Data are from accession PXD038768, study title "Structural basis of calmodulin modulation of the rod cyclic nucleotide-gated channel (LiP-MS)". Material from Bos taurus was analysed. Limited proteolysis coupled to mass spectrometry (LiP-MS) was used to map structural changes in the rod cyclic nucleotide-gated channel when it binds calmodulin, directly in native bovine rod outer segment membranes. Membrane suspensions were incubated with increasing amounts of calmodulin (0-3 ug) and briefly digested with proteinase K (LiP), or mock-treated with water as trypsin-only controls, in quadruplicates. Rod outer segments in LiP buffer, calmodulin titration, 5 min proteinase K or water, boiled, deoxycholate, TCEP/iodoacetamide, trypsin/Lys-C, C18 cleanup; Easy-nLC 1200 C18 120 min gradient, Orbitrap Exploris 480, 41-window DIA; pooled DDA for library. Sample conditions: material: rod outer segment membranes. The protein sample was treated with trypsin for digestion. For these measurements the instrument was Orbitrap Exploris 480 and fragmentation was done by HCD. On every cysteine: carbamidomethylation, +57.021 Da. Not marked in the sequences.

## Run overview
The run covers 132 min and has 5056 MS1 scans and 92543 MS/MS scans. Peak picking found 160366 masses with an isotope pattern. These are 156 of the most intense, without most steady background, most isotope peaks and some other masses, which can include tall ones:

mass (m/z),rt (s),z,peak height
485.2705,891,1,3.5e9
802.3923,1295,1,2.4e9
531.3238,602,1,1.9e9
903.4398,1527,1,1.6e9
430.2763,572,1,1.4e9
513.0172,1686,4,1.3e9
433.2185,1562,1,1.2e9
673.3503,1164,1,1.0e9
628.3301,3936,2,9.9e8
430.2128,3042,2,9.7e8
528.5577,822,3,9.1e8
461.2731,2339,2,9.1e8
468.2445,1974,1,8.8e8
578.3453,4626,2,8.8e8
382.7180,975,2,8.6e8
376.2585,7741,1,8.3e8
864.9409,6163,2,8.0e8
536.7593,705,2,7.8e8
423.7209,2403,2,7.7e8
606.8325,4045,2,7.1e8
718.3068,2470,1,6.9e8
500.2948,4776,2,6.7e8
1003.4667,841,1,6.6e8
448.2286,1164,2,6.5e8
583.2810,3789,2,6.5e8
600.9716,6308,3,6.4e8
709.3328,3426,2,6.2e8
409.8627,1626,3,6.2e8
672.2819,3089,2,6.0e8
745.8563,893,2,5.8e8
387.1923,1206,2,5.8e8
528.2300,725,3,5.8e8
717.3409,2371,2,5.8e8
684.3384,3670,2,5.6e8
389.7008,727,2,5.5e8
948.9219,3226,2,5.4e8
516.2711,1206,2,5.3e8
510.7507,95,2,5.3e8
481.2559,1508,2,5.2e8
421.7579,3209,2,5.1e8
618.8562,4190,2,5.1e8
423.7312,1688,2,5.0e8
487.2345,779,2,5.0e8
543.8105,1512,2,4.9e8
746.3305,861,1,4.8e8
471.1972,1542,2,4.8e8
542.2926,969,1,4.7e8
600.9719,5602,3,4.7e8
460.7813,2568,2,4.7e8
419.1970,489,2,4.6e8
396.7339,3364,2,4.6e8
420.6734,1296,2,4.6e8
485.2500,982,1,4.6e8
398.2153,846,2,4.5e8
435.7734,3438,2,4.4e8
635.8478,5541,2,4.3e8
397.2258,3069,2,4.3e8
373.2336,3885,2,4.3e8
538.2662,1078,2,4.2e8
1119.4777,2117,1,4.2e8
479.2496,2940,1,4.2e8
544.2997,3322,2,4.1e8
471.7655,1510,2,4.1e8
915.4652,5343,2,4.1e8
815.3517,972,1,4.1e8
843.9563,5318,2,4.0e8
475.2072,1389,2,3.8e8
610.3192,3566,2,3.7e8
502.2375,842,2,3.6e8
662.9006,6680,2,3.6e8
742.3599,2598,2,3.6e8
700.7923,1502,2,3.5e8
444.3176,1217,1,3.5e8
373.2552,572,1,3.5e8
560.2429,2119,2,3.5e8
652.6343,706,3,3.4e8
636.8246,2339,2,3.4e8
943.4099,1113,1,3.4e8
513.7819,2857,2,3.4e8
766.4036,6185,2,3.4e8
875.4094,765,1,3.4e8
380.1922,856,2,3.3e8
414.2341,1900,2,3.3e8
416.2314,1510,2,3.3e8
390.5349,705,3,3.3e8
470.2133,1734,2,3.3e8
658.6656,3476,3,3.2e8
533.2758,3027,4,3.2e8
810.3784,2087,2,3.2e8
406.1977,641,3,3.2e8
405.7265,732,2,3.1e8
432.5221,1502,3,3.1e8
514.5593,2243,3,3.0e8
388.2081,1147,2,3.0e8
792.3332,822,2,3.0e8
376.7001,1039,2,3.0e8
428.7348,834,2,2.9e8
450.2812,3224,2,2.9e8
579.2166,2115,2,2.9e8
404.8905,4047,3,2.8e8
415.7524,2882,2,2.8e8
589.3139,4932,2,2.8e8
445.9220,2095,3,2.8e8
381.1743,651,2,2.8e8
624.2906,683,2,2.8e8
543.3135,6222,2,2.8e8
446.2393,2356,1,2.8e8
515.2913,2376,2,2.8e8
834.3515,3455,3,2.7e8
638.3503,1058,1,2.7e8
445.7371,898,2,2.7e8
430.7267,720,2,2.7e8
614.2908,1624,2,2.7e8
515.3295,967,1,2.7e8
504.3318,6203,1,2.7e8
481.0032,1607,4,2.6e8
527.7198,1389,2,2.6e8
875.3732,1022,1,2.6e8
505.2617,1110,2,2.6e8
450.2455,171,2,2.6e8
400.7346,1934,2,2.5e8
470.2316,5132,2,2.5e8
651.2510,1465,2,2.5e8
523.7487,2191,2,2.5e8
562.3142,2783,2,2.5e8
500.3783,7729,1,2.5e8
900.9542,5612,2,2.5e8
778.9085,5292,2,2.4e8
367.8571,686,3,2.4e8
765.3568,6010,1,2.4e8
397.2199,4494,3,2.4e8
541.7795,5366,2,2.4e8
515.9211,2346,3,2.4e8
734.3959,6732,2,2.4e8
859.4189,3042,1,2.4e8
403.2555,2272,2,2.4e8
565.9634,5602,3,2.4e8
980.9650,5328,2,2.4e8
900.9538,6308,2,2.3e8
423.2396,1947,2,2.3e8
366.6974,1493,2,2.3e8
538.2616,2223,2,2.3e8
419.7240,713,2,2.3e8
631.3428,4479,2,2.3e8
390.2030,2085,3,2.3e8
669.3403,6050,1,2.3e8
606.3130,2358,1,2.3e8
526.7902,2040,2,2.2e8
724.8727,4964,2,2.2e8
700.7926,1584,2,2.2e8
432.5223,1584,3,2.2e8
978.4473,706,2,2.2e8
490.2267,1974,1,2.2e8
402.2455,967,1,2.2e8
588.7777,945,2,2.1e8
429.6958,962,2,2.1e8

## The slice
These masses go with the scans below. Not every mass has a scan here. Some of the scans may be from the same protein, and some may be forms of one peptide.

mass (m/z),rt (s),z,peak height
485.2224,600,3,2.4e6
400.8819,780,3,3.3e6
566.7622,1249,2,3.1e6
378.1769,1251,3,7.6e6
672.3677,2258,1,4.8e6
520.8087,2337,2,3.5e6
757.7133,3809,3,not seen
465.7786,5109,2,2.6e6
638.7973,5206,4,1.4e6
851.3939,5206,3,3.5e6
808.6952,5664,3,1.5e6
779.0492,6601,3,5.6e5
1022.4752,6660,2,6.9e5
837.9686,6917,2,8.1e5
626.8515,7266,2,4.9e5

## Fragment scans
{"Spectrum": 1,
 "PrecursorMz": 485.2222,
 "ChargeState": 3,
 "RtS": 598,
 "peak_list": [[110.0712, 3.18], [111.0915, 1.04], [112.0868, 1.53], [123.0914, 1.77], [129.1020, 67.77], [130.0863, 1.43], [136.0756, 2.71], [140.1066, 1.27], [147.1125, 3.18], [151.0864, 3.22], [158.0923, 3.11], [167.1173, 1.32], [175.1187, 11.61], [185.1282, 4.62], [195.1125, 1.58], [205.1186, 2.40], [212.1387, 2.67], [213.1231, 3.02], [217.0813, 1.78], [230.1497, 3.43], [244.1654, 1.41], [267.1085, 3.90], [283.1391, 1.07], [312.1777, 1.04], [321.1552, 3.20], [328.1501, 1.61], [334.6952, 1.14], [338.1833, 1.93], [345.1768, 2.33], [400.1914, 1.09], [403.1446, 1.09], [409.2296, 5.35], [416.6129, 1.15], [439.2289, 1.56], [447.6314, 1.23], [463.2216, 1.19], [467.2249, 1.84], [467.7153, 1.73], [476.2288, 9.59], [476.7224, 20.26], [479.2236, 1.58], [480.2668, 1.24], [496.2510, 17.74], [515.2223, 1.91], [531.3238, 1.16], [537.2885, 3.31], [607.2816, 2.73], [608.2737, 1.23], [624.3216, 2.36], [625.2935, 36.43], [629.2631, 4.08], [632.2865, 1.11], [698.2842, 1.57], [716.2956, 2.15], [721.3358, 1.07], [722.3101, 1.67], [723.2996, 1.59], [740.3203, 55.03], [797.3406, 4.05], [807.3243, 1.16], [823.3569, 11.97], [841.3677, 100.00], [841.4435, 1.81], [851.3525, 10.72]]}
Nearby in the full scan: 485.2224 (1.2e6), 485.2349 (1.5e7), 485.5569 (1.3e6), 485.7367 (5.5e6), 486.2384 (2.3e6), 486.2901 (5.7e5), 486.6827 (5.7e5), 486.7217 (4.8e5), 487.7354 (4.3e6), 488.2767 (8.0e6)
Ion assignments: 175.1187 -> y1, 312.1777 -> y2, 409.2296 -> y3, 205.1186 -> y3++, 480.2668 -> y4, 537.2885 -> y5, 624.3216 -> y6, 400.1914 -> b4, 515.2223 -> b5, 629.2631 -> b7, 716.2956 -> b8, 158.0923 -> y1-NH3, 721.3358 -> y7-NH3, 698.2842 -> b8-H2O, 479.2236 -> p-H2O+++, 110.0712 -> imm. H, 112.0868 -> imm. R-NH3
Interpretation: RGGEDGGSNSGAPHR 0.90
Probable co-eluting peptide: KTDEGTYR (2+, m/z 485.24): 230.1497 -> b2, 338.1833 -> y2, 345.1768 -> b3, 439.2289 -> y3, 496.2510 -> y4, 625.2935 -> y5, 632.2865 -> b6, 740.3203 -> y6, 841.3677 -> y7

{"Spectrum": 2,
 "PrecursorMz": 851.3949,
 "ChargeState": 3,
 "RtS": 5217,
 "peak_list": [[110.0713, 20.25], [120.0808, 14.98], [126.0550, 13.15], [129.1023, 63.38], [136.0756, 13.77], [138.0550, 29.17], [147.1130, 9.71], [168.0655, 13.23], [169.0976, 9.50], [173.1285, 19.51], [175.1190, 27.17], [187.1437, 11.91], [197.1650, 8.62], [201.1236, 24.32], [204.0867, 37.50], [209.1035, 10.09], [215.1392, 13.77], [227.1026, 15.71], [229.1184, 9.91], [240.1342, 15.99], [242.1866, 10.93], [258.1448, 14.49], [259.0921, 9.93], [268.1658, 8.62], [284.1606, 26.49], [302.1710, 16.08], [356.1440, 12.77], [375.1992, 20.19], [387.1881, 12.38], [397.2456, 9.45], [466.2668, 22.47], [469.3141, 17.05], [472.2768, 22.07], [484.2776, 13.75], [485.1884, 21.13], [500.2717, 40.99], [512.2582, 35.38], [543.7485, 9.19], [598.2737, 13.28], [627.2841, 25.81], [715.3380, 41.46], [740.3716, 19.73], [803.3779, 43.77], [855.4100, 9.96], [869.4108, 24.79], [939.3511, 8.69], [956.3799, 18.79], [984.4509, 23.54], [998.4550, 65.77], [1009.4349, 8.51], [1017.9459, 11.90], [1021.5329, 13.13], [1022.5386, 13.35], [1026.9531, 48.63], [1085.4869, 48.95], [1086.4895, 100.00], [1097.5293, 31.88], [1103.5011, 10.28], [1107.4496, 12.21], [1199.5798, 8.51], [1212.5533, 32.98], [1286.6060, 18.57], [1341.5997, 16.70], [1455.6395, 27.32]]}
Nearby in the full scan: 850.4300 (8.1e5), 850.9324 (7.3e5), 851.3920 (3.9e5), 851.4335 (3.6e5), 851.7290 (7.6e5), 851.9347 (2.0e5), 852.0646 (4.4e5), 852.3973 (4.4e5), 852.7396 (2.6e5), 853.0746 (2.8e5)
Ion assignments: 175.1190 -> y1, 375.1992 -> y3, 512.2582 -> y4, 627.2841 -> y5, 740.3716 -> y6, 869.4108 -> y7, 998.4550 -> y8, 1212.5533 -> y10, 1341.5997 -> y11, 1026.9531 -> y17++, 258.1448 -> b2, 387.1881 -> b3, 500.2717 -> b4, 855.4100 -> b7, 984.4509 -> b8, 1097.5293 -> b9, 1455.6395 -> b12, 1017.9459 -> y17-H2O++, 240.1342 -> b2-H2O, 472.2768 -> a4, 356.1440 -> int PEE, 485.1884 -> int PEEE, 598.2737 -> int PEEEL, 110.0713 -> imm. H
Interpretation: KEEIPEEELNEDVEEIDHAER 0.99

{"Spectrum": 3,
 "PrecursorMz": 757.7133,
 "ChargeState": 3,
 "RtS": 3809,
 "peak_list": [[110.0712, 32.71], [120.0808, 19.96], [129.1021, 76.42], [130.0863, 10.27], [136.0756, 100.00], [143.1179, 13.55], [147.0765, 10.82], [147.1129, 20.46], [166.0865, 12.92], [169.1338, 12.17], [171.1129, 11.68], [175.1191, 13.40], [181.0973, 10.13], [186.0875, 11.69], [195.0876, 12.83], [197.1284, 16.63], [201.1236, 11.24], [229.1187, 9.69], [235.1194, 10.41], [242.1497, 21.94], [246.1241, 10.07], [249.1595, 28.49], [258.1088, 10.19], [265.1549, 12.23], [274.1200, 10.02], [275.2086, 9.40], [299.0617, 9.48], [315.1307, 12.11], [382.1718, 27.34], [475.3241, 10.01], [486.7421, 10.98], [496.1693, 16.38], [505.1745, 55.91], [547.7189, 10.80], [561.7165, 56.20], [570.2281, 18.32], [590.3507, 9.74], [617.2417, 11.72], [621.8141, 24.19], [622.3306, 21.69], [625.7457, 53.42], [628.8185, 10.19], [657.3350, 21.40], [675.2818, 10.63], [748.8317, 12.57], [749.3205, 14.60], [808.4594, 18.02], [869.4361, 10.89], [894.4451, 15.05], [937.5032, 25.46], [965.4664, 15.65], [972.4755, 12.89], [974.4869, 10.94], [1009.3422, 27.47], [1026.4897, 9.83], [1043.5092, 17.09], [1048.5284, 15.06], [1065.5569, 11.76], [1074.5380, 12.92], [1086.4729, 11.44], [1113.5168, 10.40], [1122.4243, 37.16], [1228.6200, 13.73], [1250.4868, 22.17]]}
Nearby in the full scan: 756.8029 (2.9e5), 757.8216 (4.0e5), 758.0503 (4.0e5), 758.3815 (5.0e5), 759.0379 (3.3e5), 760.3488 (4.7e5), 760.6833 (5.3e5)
Ion assignments: 147.1129 -> y1, 275.2086 -> y2, 475.3241 -> y4, 590.3507 -> y5, 808.4594 -> y7, 937.5032 -> y8, 1065.5569 -> y9, 1228.6200 -> y10, 972.4755 -> b9, 486.7421 -> b9++, 1043.5092 -> b10, 129.1021 -> y1-H2O, 130.0863 -> y1-NH3, 1048.5284 -> y9-NH3, 120.0808 -> b2-H2O++, 1026.4897 -> b10-NH3, 136.0756 -> imm. Y
Interpretation: KQTIDNSQGAYQEAFDISKK 0.90

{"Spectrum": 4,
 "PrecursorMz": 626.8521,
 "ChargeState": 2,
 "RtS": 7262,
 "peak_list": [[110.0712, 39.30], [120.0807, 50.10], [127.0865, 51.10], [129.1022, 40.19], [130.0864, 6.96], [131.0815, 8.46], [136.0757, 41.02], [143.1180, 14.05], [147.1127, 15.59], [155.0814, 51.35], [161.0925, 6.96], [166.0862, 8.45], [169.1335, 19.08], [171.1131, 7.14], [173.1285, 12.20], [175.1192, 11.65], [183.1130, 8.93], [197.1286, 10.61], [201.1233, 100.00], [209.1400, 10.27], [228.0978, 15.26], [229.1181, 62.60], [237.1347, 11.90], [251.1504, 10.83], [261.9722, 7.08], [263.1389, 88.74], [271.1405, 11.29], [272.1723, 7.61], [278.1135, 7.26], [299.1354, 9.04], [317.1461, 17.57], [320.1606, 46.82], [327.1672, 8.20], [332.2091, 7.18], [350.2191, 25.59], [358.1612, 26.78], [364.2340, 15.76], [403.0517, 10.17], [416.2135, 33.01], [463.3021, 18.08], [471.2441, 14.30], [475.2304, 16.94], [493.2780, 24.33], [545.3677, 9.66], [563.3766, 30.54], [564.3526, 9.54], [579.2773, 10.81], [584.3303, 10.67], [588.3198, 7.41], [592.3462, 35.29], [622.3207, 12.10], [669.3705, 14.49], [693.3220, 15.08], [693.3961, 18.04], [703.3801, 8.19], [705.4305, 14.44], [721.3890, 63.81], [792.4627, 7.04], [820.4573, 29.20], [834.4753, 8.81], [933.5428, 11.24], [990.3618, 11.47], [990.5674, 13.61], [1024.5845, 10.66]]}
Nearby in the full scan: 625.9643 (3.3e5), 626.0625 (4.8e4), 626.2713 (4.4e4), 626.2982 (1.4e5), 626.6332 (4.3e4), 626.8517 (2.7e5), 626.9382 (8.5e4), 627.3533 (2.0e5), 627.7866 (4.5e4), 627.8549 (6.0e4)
Ion assignments: 166.0862 -> y1, 263.1389 -> y2, 320.1606 -> y3, 669.3705 -> y6, 1024.5845 -> y9, 229.1181 -> b2, 358.1612 -> b3, 471.2441 -> b4, 584.3303 -> b5, 721.3890 -> b6, 820.4573 -> b7, 933.5428 -> b8, 990.5674 -> b9, 703.3801 -> b6-H2O, 201.1233 -> a2, 693.3961 -> a6, 792.4627 -> a7, 127.0865 -> int GP-CO, 143.1180 -> int IG-CO, 155.0814 -> int GP, 171.1131 -> int IG, 209.1400 -> int HV-CO, 237.1347 -> int HV, 251.1504 -> int LH, 350.2191 -> int LHV, 364.2340 -> int LLH, 463.3021 -> int LLHV, 493.2780 -> int ELLH, 110.0712 -> imm. H, 120.0807 -> imm. F
Interpretation: VEELLHVIGPF 0.99

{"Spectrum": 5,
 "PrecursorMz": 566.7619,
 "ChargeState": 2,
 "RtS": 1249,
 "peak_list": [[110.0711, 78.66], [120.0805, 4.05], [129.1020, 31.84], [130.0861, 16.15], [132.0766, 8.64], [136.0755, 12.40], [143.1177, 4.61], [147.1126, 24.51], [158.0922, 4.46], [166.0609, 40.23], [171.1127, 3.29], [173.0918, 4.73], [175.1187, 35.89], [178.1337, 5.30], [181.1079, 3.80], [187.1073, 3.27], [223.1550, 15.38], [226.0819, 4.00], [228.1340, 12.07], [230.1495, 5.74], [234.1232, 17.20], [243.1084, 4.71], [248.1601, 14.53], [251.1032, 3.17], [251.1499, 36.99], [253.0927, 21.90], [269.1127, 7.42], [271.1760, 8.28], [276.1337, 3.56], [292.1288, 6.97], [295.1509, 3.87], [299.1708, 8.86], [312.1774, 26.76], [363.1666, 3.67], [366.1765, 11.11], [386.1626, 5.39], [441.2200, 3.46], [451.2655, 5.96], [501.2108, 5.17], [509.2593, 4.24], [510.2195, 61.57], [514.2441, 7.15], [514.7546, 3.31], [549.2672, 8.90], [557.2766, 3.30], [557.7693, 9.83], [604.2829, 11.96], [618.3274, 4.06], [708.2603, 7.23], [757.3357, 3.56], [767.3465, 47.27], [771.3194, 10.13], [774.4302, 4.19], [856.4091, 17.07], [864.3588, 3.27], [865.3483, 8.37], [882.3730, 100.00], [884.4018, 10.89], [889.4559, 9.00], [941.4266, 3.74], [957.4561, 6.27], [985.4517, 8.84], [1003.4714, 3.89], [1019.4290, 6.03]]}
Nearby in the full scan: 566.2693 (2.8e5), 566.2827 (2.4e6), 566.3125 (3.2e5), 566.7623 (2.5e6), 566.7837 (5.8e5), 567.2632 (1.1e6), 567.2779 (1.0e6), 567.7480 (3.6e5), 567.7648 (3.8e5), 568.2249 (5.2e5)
Ion assignments: 175.1187 -> y1, 312.1774 -> y2, 441.2200 -> y3, 604.2829 -> y4, 767.3465 -> y5, 882.3730 -> y6, 1019.4290 -> y7, 510.2195 -> y7++, 251.1499 -> b2, 366.1765 -> b3, 158.0922 -> y1-NH3, 295.1509 -> y2-NH3, 864.3588 -> y6-H2O, 865.3483 -> y6-NH3, 501.2108 -> y7-H2O++, 223.1550 -> a2, 253.0927 -> int HD, 110.0711 -> imm. H, 136.0755 -> imm. Y
Interpretation: IHDYYEHR 0.99

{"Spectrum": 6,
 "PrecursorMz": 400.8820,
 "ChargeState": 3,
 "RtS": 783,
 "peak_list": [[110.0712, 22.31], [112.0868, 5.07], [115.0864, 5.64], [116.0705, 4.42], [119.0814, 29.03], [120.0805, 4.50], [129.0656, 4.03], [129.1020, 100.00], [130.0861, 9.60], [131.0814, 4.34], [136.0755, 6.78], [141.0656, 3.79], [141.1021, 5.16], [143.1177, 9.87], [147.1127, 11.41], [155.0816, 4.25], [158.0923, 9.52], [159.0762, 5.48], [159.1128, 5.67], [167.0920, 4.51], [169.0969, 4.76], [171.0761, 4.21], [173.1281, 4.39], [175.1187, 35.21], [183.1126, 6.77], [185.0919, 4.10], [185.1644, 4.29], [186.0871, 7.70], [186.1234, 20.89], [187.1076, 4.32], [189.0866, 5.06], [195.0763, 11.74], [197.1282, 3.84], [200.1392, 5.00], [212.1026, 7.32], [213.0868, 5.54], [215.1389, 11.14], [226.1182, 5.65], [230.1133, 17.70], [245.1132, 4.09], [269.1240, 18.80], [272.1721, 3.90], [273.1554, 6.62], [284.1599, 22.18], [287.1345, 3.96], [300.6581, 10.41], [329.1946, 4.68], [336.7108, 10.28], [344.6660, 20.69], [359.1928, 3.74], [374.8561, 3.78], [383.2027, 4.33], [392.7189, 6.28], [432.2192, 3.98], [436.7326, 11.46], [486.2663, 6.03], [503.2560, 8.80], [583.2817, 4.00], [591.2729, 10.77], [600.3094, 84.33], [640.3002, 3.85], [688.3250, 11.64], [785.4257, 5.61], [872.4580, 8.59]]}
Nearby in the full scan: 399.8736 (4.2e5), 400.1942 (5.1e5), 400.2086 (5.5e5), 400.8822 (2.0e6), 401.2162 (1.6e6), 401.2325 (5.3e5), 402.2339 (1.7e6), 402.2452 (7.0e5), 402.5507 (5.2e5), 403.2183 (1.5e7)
Ion assignments: 175.1187 -> y1, 432.2192 -> y3, 503.2560 -> y4, 600.3094 -> y5, 300.6581 -> y5++, 785.4257 -> y7, 872.4580 -> y8, 436.7326 -> y8++, 486.2663 -> y9++, 230.1133 -> b2, 158.0923 -> y1-NH3, 287.1345 -> y2-NH3, 583.2817 -> y5-NH3, 212.1026 -> b2-H2O, 213.0868 -> b2-NH3, 273.1554 -> int SGK, 112.0868 -> imm. R-NH3
Interpretation: TQVSGKPAQER 0.99

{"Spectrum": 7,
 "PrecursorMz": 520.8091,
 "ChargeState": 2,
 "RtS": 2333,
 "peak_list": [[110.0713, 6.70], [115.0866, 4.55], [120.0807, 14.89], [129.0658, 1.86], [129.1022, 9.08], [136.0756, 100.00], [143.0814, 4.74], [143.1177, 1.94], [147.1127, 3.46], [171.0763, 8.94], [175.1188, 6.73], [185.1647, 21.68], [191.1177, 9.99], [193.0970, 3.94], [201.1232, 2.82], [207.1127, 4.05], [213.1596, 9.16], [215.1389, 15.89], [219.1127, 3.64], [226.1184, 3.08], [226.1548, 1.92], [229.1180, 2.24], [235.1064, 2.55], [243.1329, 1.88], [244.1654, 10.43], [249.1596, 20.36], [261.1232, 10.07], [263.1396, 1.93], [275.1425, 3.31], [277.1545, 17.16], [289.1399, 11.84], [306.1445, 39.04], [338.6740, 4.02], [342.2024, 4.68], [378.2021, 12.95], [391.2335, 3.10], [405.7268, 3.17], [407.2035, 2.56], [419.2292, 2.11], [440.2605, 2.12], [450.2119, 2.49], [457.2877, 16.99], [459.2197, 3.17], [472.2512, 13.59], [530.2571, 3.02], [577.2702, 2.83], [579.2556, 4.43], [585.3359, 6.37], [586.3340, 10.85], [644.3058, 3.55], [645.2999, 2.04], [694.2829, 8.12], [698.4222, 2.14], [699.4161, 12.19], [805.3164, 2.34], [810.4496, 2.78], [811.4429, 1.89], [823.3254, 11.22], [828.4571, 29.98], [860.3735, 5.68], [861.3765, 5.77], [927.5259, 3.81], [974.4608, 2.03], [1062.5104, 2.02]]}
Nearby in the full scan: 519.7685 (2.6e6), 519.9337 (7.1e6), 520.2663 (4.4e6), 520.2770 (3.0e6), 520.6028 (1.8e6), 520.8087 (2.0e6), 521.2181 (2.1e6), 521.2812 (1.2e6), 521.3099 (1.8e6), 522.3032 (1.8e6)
Ion assignments: 175.1188 -> y1, 457.2877 -> y4, 586.3340 -> y5, 699.4161 -> y6, 828.4571 -> y7, 927.5259 -> y8, 213.1596 -> b2, 342.2024 -> b3, 440.2605 -> y4-NH3, 810.4496 -> y7-H2O, 405.7268 -> y7-H2O++, 185.1647 -> a2
Interpretation: LVEIEPGKR 0.95
Probable co-eluting peptide: KGASDANTDLIGGNPK (3+, m/z 519.93): 147.1127 -> y1, 244.1654 -> y2, 459.2197 -> b5, 472.2512 -> y5, 530.2571 -> b6, 585.3359 -> y6, 698.4222 -> y7, 860.3735 -> b9

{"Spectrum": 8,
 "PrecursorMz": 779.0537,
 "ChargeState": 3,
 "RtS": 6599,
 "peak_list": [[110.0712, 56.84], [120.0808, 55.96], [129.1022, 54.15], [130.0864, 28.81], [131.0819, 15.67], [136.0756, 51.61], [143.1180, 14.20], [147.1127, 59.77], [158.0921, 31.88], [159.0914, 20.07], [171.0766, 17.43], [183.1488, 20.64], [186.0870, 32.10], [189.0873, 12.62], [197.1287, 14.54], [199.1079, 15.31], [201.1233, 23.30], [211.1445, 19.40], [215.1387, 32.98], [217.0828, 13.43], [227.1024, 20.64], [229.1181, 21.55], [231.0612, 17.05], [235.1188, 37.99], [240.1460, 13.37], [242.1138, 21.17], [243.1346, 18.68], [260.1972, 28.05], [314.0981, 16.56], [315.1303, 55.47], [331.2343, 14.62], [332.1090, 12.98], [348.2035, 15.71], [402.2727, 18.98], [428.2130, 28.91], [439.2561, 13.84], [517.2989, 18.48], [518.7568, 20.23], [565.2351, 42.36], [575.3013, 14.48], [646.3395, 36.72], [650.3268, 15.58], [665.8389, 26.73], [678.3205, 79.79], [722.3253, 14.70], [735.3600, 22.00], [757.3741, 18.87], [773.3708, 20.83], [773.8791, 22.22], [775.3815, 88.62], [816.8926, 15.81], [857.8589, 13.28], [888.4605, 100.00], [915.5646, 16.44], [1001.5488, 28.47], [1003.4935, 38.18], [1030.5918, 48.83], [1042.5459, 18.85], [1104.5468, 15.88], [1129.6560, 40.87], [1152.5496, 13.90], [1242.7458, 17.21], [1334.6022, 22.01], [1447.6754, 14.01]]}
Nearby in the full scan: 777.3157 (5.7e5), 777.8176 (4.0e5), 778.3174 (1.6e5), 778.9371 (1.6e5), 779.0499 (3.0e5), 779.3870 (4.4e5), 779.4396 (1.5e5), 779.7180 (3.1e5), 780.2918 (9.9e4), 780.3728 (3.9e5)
Ion assignments: 147.1127 -> y1, 260.1972 -> y2, 331.2343 -> y3, 402.2727 -> y4, 517.2989 -> y5, 646.3395 -> y6, 1003.4935 -> y9, 1104.5468 -> y10, 1334.6022 -> y12, 565.2351 -> b5, 678.3205 -> b6, 775.3815 -> b7, 888.4605 -> b8, 1001.5488 -> b9, 1447.6754 -> b13, 129.1022 -> y1-H2O, 130.0864 -> y1-NH3, 314.0981 -> b3-NH3, 757.3741 -> b7-H2O, 650.3268 -> a6, 773.3708 -> p-NH3+++, 183.1488 -> int IP-CO, 189.0873 -> int DT-CO, 201.1233 -> int ID-CO, 211.1445 -> int IP, 215.1387 -> int LE-CO, 217.0828 -> int DT, 229.1181 -> int ID, 231.0612 -> int DD, 235.1188 -> int PH, 243.1346 -> int LE, 332.1090 -> int DDT, 348.2035 -> int PHI, 439.2561 -> int PLID, 110.0712 -> imm. H
Interpretation: DSQPHIPLIDDTDLEEDAALK 0.90

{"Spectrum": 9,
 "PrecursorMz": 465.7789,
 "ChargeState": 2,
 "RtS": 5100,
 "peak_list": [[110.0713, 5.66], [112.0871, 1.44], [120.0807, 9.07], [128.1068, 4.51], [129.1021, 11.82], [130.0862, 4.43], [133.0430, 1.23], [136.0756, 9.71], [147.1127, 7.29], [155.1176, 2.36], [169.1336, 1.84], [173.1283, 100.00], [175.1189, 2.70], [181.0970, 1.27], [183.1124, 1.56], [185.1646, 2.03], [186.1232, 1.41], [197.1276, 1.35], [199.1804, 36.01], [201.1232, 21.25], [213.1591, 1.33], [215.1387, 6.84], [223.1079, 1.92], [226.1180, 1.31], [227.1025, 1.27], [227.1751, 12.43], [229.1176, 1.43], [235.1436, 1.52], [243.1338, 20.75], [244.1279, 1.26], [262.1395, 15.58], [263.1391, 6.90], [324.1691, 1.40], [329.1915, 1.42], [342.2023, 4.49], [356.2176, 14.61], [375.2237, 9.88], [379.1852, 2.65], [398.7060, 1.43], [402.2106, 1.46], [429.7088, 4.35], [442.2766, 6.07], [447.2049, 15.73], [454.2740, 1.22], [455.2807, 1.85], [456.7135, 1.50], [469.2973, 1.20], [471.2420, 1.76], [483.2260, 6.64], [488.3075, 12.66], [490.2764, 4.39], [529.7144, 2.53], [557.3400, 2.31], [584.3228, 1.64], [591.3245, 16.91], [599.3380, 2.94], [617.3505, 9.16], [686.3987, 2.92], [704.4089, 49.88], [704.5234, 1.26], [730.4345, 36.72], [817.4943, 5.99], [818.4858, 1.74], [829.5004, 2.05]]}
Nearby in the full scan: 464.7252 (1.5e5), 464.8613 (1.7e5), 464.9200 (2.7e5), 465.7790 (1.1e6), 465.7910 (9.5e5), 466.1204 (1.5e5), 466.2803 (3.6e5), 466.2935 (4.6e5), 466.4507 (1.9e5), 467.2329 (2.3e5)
Ion assignments: 147.1127 -> y1, 262.1395 -> y2, 375.2237 -> y3, 488.3075 -> y4, 617.3505 -> y5, 730.4345 -> y6, 829.5004 -> y7, 201.1232 -> b2, 129.1021 -> y1-H2O, 130.0862 -> y1-NH3, 244.1279 -> y2-H2O, 599.3380 -> y5-H2O, 183.1124 -> b2-H2O, 173.1283 -> a2, 185.1646 -> int VL-CO, 199.1804 -> int LL-CO, 213.1591 -> int VL, 215.1387 -> int LE-CO, 227.1751 -> int LL, 229.1176 -> int LD, 243.1338 -> int LE, 342.2023 -> int VLE, 356.2176 -> int LEL, 471.2420 -> int ELLD
Interpretation: TVLELLDK 0.99

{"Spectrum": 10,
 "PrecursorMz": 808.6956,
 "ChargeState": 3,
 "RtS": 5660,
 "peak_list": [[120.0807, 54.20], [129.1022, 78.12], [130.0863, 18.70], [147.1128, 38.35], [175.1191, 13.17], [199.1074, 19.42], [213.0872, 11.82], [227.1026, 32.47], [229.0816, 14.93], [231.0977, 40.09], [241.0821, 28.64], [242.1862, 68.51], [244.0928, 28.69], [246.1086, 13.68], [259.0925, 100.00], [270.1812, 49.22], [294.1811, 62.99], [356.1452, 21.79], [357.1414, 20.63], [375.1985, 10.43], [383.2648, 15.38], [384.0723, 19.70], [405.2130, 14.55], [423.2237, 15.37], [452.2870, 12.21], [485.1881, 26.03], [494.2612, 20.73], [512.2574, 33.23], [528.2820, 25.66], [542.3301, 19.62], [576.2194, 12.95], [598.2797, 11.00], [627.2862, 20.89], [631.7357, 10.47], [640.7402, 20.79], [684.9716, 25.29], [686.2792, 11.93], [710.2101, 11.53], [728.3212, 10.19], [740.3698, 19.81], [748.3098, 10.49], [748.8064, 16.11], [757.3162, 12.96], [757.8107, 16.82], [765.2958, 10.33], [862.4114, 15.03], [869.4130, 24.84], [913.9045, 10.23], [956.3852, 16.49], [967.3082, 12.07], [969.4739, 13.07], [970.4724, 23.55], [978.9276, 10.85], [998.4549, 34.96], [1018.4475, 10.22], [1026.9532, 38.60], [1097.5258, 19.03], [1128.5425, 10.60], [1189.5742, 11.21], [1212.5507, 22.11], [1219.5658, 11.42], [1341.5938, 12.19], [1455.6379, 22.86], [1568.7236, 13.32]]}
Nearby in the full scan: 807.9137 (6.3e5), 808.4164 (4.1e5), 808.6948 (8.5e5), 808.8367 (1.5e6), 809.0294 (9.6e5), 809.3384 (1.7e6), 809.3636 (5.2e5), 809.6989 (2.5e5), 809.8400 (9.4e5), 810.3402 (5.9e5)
Compared with scan 2, this peptide measures about 128.10 Da lighter. Recurring here: that scan's y3, y4, y5, y6, y7, y8, y11 and y17++. Shifted by that mass: that scan's b3 to 259.0925 (b2 here).
Ion assignments: 175.1191 -> y1, 375.1985 -> y3, 512.2574 -> y4, 627.2862 -> y5, 740.3698 -> y6, 869.4130 -> y7, 998.4549 -> y8, 1097.5258 -> y9, 1341.5938 -> y11, 1455.6379 -> y12, 728.3212 -> y12++, 1568.7236 -> y13, 913.9045 -> y15++, 1026.9532 -> y17++, 684.9716 -> y17+++, 259.0925 -> b2, 1018.4475 -> y17-NH3++, 241.0821 -> b2-H2O, 231.0977 -> a2, 356.1452 -> int PEE, 485.1881 -> int PEEE
Interpretation: EEIPEEELNEDVEEIDHAER 0.99

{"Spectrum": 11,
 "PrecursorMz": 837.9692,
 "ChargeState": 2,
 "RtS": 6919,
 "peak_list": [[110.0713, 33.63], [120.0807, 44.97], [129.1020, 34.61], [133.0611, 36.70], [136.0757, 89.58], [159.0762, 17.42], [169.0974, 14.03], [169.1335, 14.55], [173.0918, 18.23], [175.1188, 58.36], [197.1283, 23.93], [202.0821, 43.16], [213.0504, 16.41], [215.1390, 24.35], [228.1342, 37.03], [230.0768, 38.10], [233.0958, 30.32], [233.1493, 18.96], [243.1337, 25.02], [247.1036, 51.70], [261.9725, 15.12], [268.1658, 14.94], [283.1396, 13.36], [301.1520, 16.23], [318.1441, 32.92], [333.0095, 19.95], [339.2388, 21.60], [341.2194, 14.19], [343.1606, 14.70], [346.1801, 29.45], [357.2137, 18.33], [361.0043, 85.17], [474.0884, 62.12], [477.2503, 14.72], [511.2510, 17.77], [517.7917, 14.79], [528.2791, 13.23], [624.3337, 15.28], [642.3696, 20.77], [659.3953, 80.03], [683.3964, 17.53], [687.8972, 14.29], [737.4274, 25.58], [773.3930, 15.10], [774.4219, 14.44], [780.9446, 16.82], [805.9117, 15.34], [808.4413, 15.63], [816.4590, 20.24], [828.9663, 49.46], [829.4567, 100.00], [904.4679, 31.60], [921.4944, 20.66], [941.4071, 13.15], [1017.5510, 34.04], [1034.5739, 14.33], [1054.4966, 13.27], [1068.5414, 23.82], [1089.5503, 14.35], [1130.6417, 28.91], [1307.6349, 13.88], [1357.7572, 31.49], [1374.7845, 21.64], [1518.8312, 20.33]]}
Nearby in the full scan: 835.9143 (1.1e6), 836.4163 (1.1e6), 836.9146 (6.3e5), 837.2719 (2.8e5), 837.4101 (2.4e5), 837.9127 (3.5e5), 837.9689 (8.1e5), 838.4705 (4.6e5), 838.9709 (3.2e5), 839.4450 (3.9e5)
Ion assignments: 175.1188 -> y1, 659.3953 -> y5, 774.4219 -> y6, 921.4944 -> y7, 1034.5739 -> y8, 517.7917 -> y8++, 1374.7845 -> y12, 687.8972 -> y12++, 737.4274 -> y13++, 780.9446 -> y14++, 202.0821 -> b2, 301.1520 -> b3, 528.2791 -> b6, 642.3696 -> y5-NH3, 904.4679 -> y7-NH3, 1017.5510 -> y8-NH3, 1130.6417 -> y9-NH3, 1357.7572 -> y12-NH3, 283.1396 -> b3-H2O, 511.2510 -> b6-NH3, 624.3337 -> b7-NH3, 828.9663 -> p-H2O++, 829.4567 -> p-NH3++, 197.1283 -> int IT-H2O, 215.1390 -> int IT, 228.1342 -> int GGL, 341.2194 -> int GGLL, 120.0807 -> imm. F
Interpretation: NSVGGLLLFDITNRR 0.99

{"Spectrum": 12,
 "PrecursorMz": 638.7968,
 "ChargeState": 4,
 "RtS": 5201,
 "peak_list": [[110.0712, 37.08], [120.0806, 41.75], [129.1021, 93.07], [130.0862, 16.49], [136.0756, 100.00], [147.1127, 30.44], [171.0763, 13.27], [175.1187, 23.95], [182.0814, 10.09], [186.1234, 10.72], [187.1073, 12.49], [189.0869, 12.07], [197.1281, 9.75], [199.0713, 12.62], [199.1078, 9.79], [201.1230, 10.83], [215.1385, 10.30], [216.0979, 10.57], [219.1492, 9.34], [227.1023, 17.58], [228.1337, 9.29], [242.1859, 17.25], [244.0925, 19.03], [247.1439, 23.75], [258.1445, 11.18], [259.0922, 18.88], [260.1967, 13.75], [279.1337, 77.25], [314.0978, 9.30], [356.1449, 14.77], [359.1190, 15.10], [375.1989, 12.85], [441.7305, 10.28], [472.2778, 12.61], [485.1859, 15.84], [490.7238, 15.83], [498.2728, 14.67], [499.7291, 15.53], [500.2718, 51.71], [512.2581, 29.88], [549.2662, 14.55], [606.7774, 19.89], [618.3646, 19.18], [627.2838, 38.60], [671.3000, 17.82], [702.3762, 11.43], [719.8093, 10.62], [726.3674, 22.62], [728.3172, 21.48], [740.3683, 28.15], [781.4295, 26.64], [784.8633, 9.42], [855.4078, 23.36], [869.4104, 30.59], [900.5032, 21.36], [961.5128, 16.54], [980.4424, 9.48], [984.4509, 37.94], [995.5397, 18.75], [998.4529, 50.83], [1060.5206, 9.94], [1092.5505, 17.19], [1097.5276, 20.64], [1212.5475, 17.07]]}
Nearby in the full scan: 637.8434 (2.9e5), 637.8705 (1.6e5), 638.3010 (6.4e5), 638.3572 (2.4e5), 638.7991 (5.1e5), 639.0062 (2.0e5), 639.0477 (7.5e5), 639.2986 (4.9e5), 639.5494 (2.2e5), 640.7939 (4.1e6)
Same neutral mass as scan 2, at another charge and at about the same time. Shared peaks include scan 2's y1, y3, y4, y5, y6, y7, y8 and y10.
Ion assignments: 175.1187 -> y1, 375.1989 -> y3, 512.2581 -> y4, 627.2838 -> y5, 740.3683 -> y6, 869.4104 -> y7, 998.4529 -> y8, 499.7291 -> y8++, 1212.5475 -> y10, 606.7774 -> y10++, 671.3000 -> y11++, 784.8633 -> y13++, 258.1445 -> b2, 500.2718 -> b4, 726.3674 -> b6, 855.4078 -> b7, 984.4509 -> b8, 1097.5276 -> b9, 549.2662 -> b9++, 980.4424 -> y8-H2O, 490.7238 -> y8-H2O++, 719.8093 -> b12-NH3++, 472.2778 -> a4, 199.1078 -> int PE-CO, 216.0979 -> int NE-CO, 227.1023 -> int PE, 228.1337 -> int LN, 244.0925 -> int NE, 259.0922 -> int EE, 356.1449 -> int PEE, 359.1190 -> int NED, 485.1859 -> int PEEE, 110.0712 -> imm. H
Interpretation: KEEIPEEELNEDVEEIDHAER 0.99

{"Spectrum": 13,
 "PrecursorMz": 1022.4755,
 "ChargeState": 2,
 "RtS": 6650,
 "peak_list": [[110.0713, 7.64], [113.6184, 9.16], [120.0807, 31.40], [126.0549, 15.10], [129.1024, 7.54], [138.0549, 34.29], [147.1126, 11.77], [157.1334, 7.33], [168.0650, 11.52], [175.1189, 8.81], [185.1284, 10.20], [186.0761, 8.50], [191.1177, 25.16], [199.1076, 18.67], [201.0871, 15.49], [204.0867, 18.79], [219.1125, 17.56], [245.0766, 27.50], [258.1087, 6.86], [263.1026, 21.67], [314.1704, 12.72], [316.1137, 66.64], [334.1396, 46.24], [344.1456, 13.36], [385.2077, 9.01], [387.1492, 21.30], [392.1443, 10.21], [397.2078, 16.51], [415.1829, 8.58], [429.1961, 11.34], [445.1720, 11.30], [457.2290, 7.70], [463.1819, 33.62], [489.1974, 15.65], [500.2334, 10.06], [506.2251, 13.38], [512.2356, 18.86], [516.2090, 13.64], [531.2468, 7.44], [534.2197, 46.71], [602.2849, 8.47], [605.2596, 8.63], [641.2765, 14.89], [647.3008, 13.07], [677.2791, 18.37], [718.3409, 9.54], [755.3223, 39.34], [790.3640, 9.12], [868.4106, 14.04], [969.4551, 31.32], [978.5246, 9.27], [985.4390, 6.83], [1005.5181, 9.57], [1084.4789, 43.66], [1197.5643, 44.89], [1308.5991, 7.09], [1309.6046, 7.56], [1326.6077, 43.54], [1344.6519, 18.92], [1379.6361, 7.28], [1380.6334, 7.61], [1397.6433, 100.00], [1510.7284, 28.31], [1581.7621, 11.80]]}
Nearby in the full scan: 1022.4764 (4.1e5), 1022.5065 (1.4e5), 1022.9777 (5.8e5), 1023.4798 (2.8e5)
Ion assignments: 147.1126 -> y1, 397.2078 -> y3, 512.2356 -> y4, 641.2765 -> y5, 755.3223 -> y6, 868.4106 -> y7, 969.4551 -> y8, 1084.4789 -> y9, 1197.5643 -> y10, 1326.6077 -> y11, 1397.6433 -> y12, 1510.7284 -> y13, 1581.7621 -> y14, 219.1125 -> b2, 334.1396 -> b3, 463.1819 -> b4, 534.2197 -> b5, 647.3008 -> b6, 718.3409 -> b7, 129.1024 -> y1-H2O, 1308.5991 -> y11-H2O, 1379.6361 -> y12-H2O, 445.1720 -> b4-H2O, 516.2090 -> b5-H2O, 191.1177 -> a2, 506.2251 -> a5, 157.1334 -> int AI-CO, 185.1284 -> int AI, 201.0871 -> int EA, 245.0766 -> int DE, 263.1026 -> int FD, 314.1704 -> int EAI, 316.1137 -> int DEA, 385.2077 -> int EAIA, 392.1443 -> int FDE, 429.1961 -> int DEAI, 120.0807 -> imm. F, 1309.6046 -> y11-H2O M+1, 1380.6334 -> y12-H2O M+1
Interpretation: AFDEAIAELDTLNEDSYK 0.99

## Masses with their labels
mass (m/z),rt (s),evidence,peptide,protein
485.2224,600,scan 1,RGGEDGGSNSGAPHR,ACBD5
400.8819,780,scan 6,TQVSGKPAQER,CHID1
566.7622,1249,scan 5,IHDYYEHR,HCN1
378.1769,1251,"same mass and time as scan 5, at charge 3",IHDYYEHR,HCN1
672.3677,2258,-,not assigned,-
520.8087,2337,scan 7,LVEIEPGKR,RAB39B
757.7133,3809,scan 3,KQTIDNSQGAYQEAFDISKK,YWHAQ
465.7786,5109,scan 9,TVLELLDK,YWHAQ
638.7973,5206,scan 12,KEEIPEEELNEDVEEIDHAER,ATP2B2
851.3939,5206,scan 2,KEEIPEEELNEDVEEIDHAER,ATP2B2
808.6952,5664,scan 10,EEIPEEELNEDVEEIDHAER,ATP2B2
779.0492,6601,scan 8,DSQPHIPLIDDTDLEEDAALK,ATP2B2
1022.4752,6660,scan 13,AFDEAIAELDTLNEDSYK,YWHAQ
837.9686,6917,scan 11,NSVGGLLLFDITNRR,RAB39B
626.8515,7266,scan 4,VEELLHVIGPF,ACBD5

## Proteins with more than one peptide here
- Scans 1 and 4: 2 peptides of Acyl-CoA-binding domain-containing protein 5 (ACBD5, P07106). These scans cover residues 135-145 and 380-394 of its 533 residues.
- Scans 2, 8, 10 and 12: 3 peptides of Calcium-transporting ATPase (ATP2B2, A0AAA9TEJ1). These scans cover residues 1101-1121 and 1177-1197 of its 1243 residues.
- Scans 3, 9 and 13: 3 peptides of 14-3-3 protein theta (YWHAQ, Q3SZI4). These scans cover residues 96-103, 139-158 and 195-212 of its 245 residues.
- Scans 7 and 11: 2 peptides of Ras-related protein Rab-39B (RAB39B, Q17QU4). These scans cover residues 49-57 and 81-95 of its 213 residues.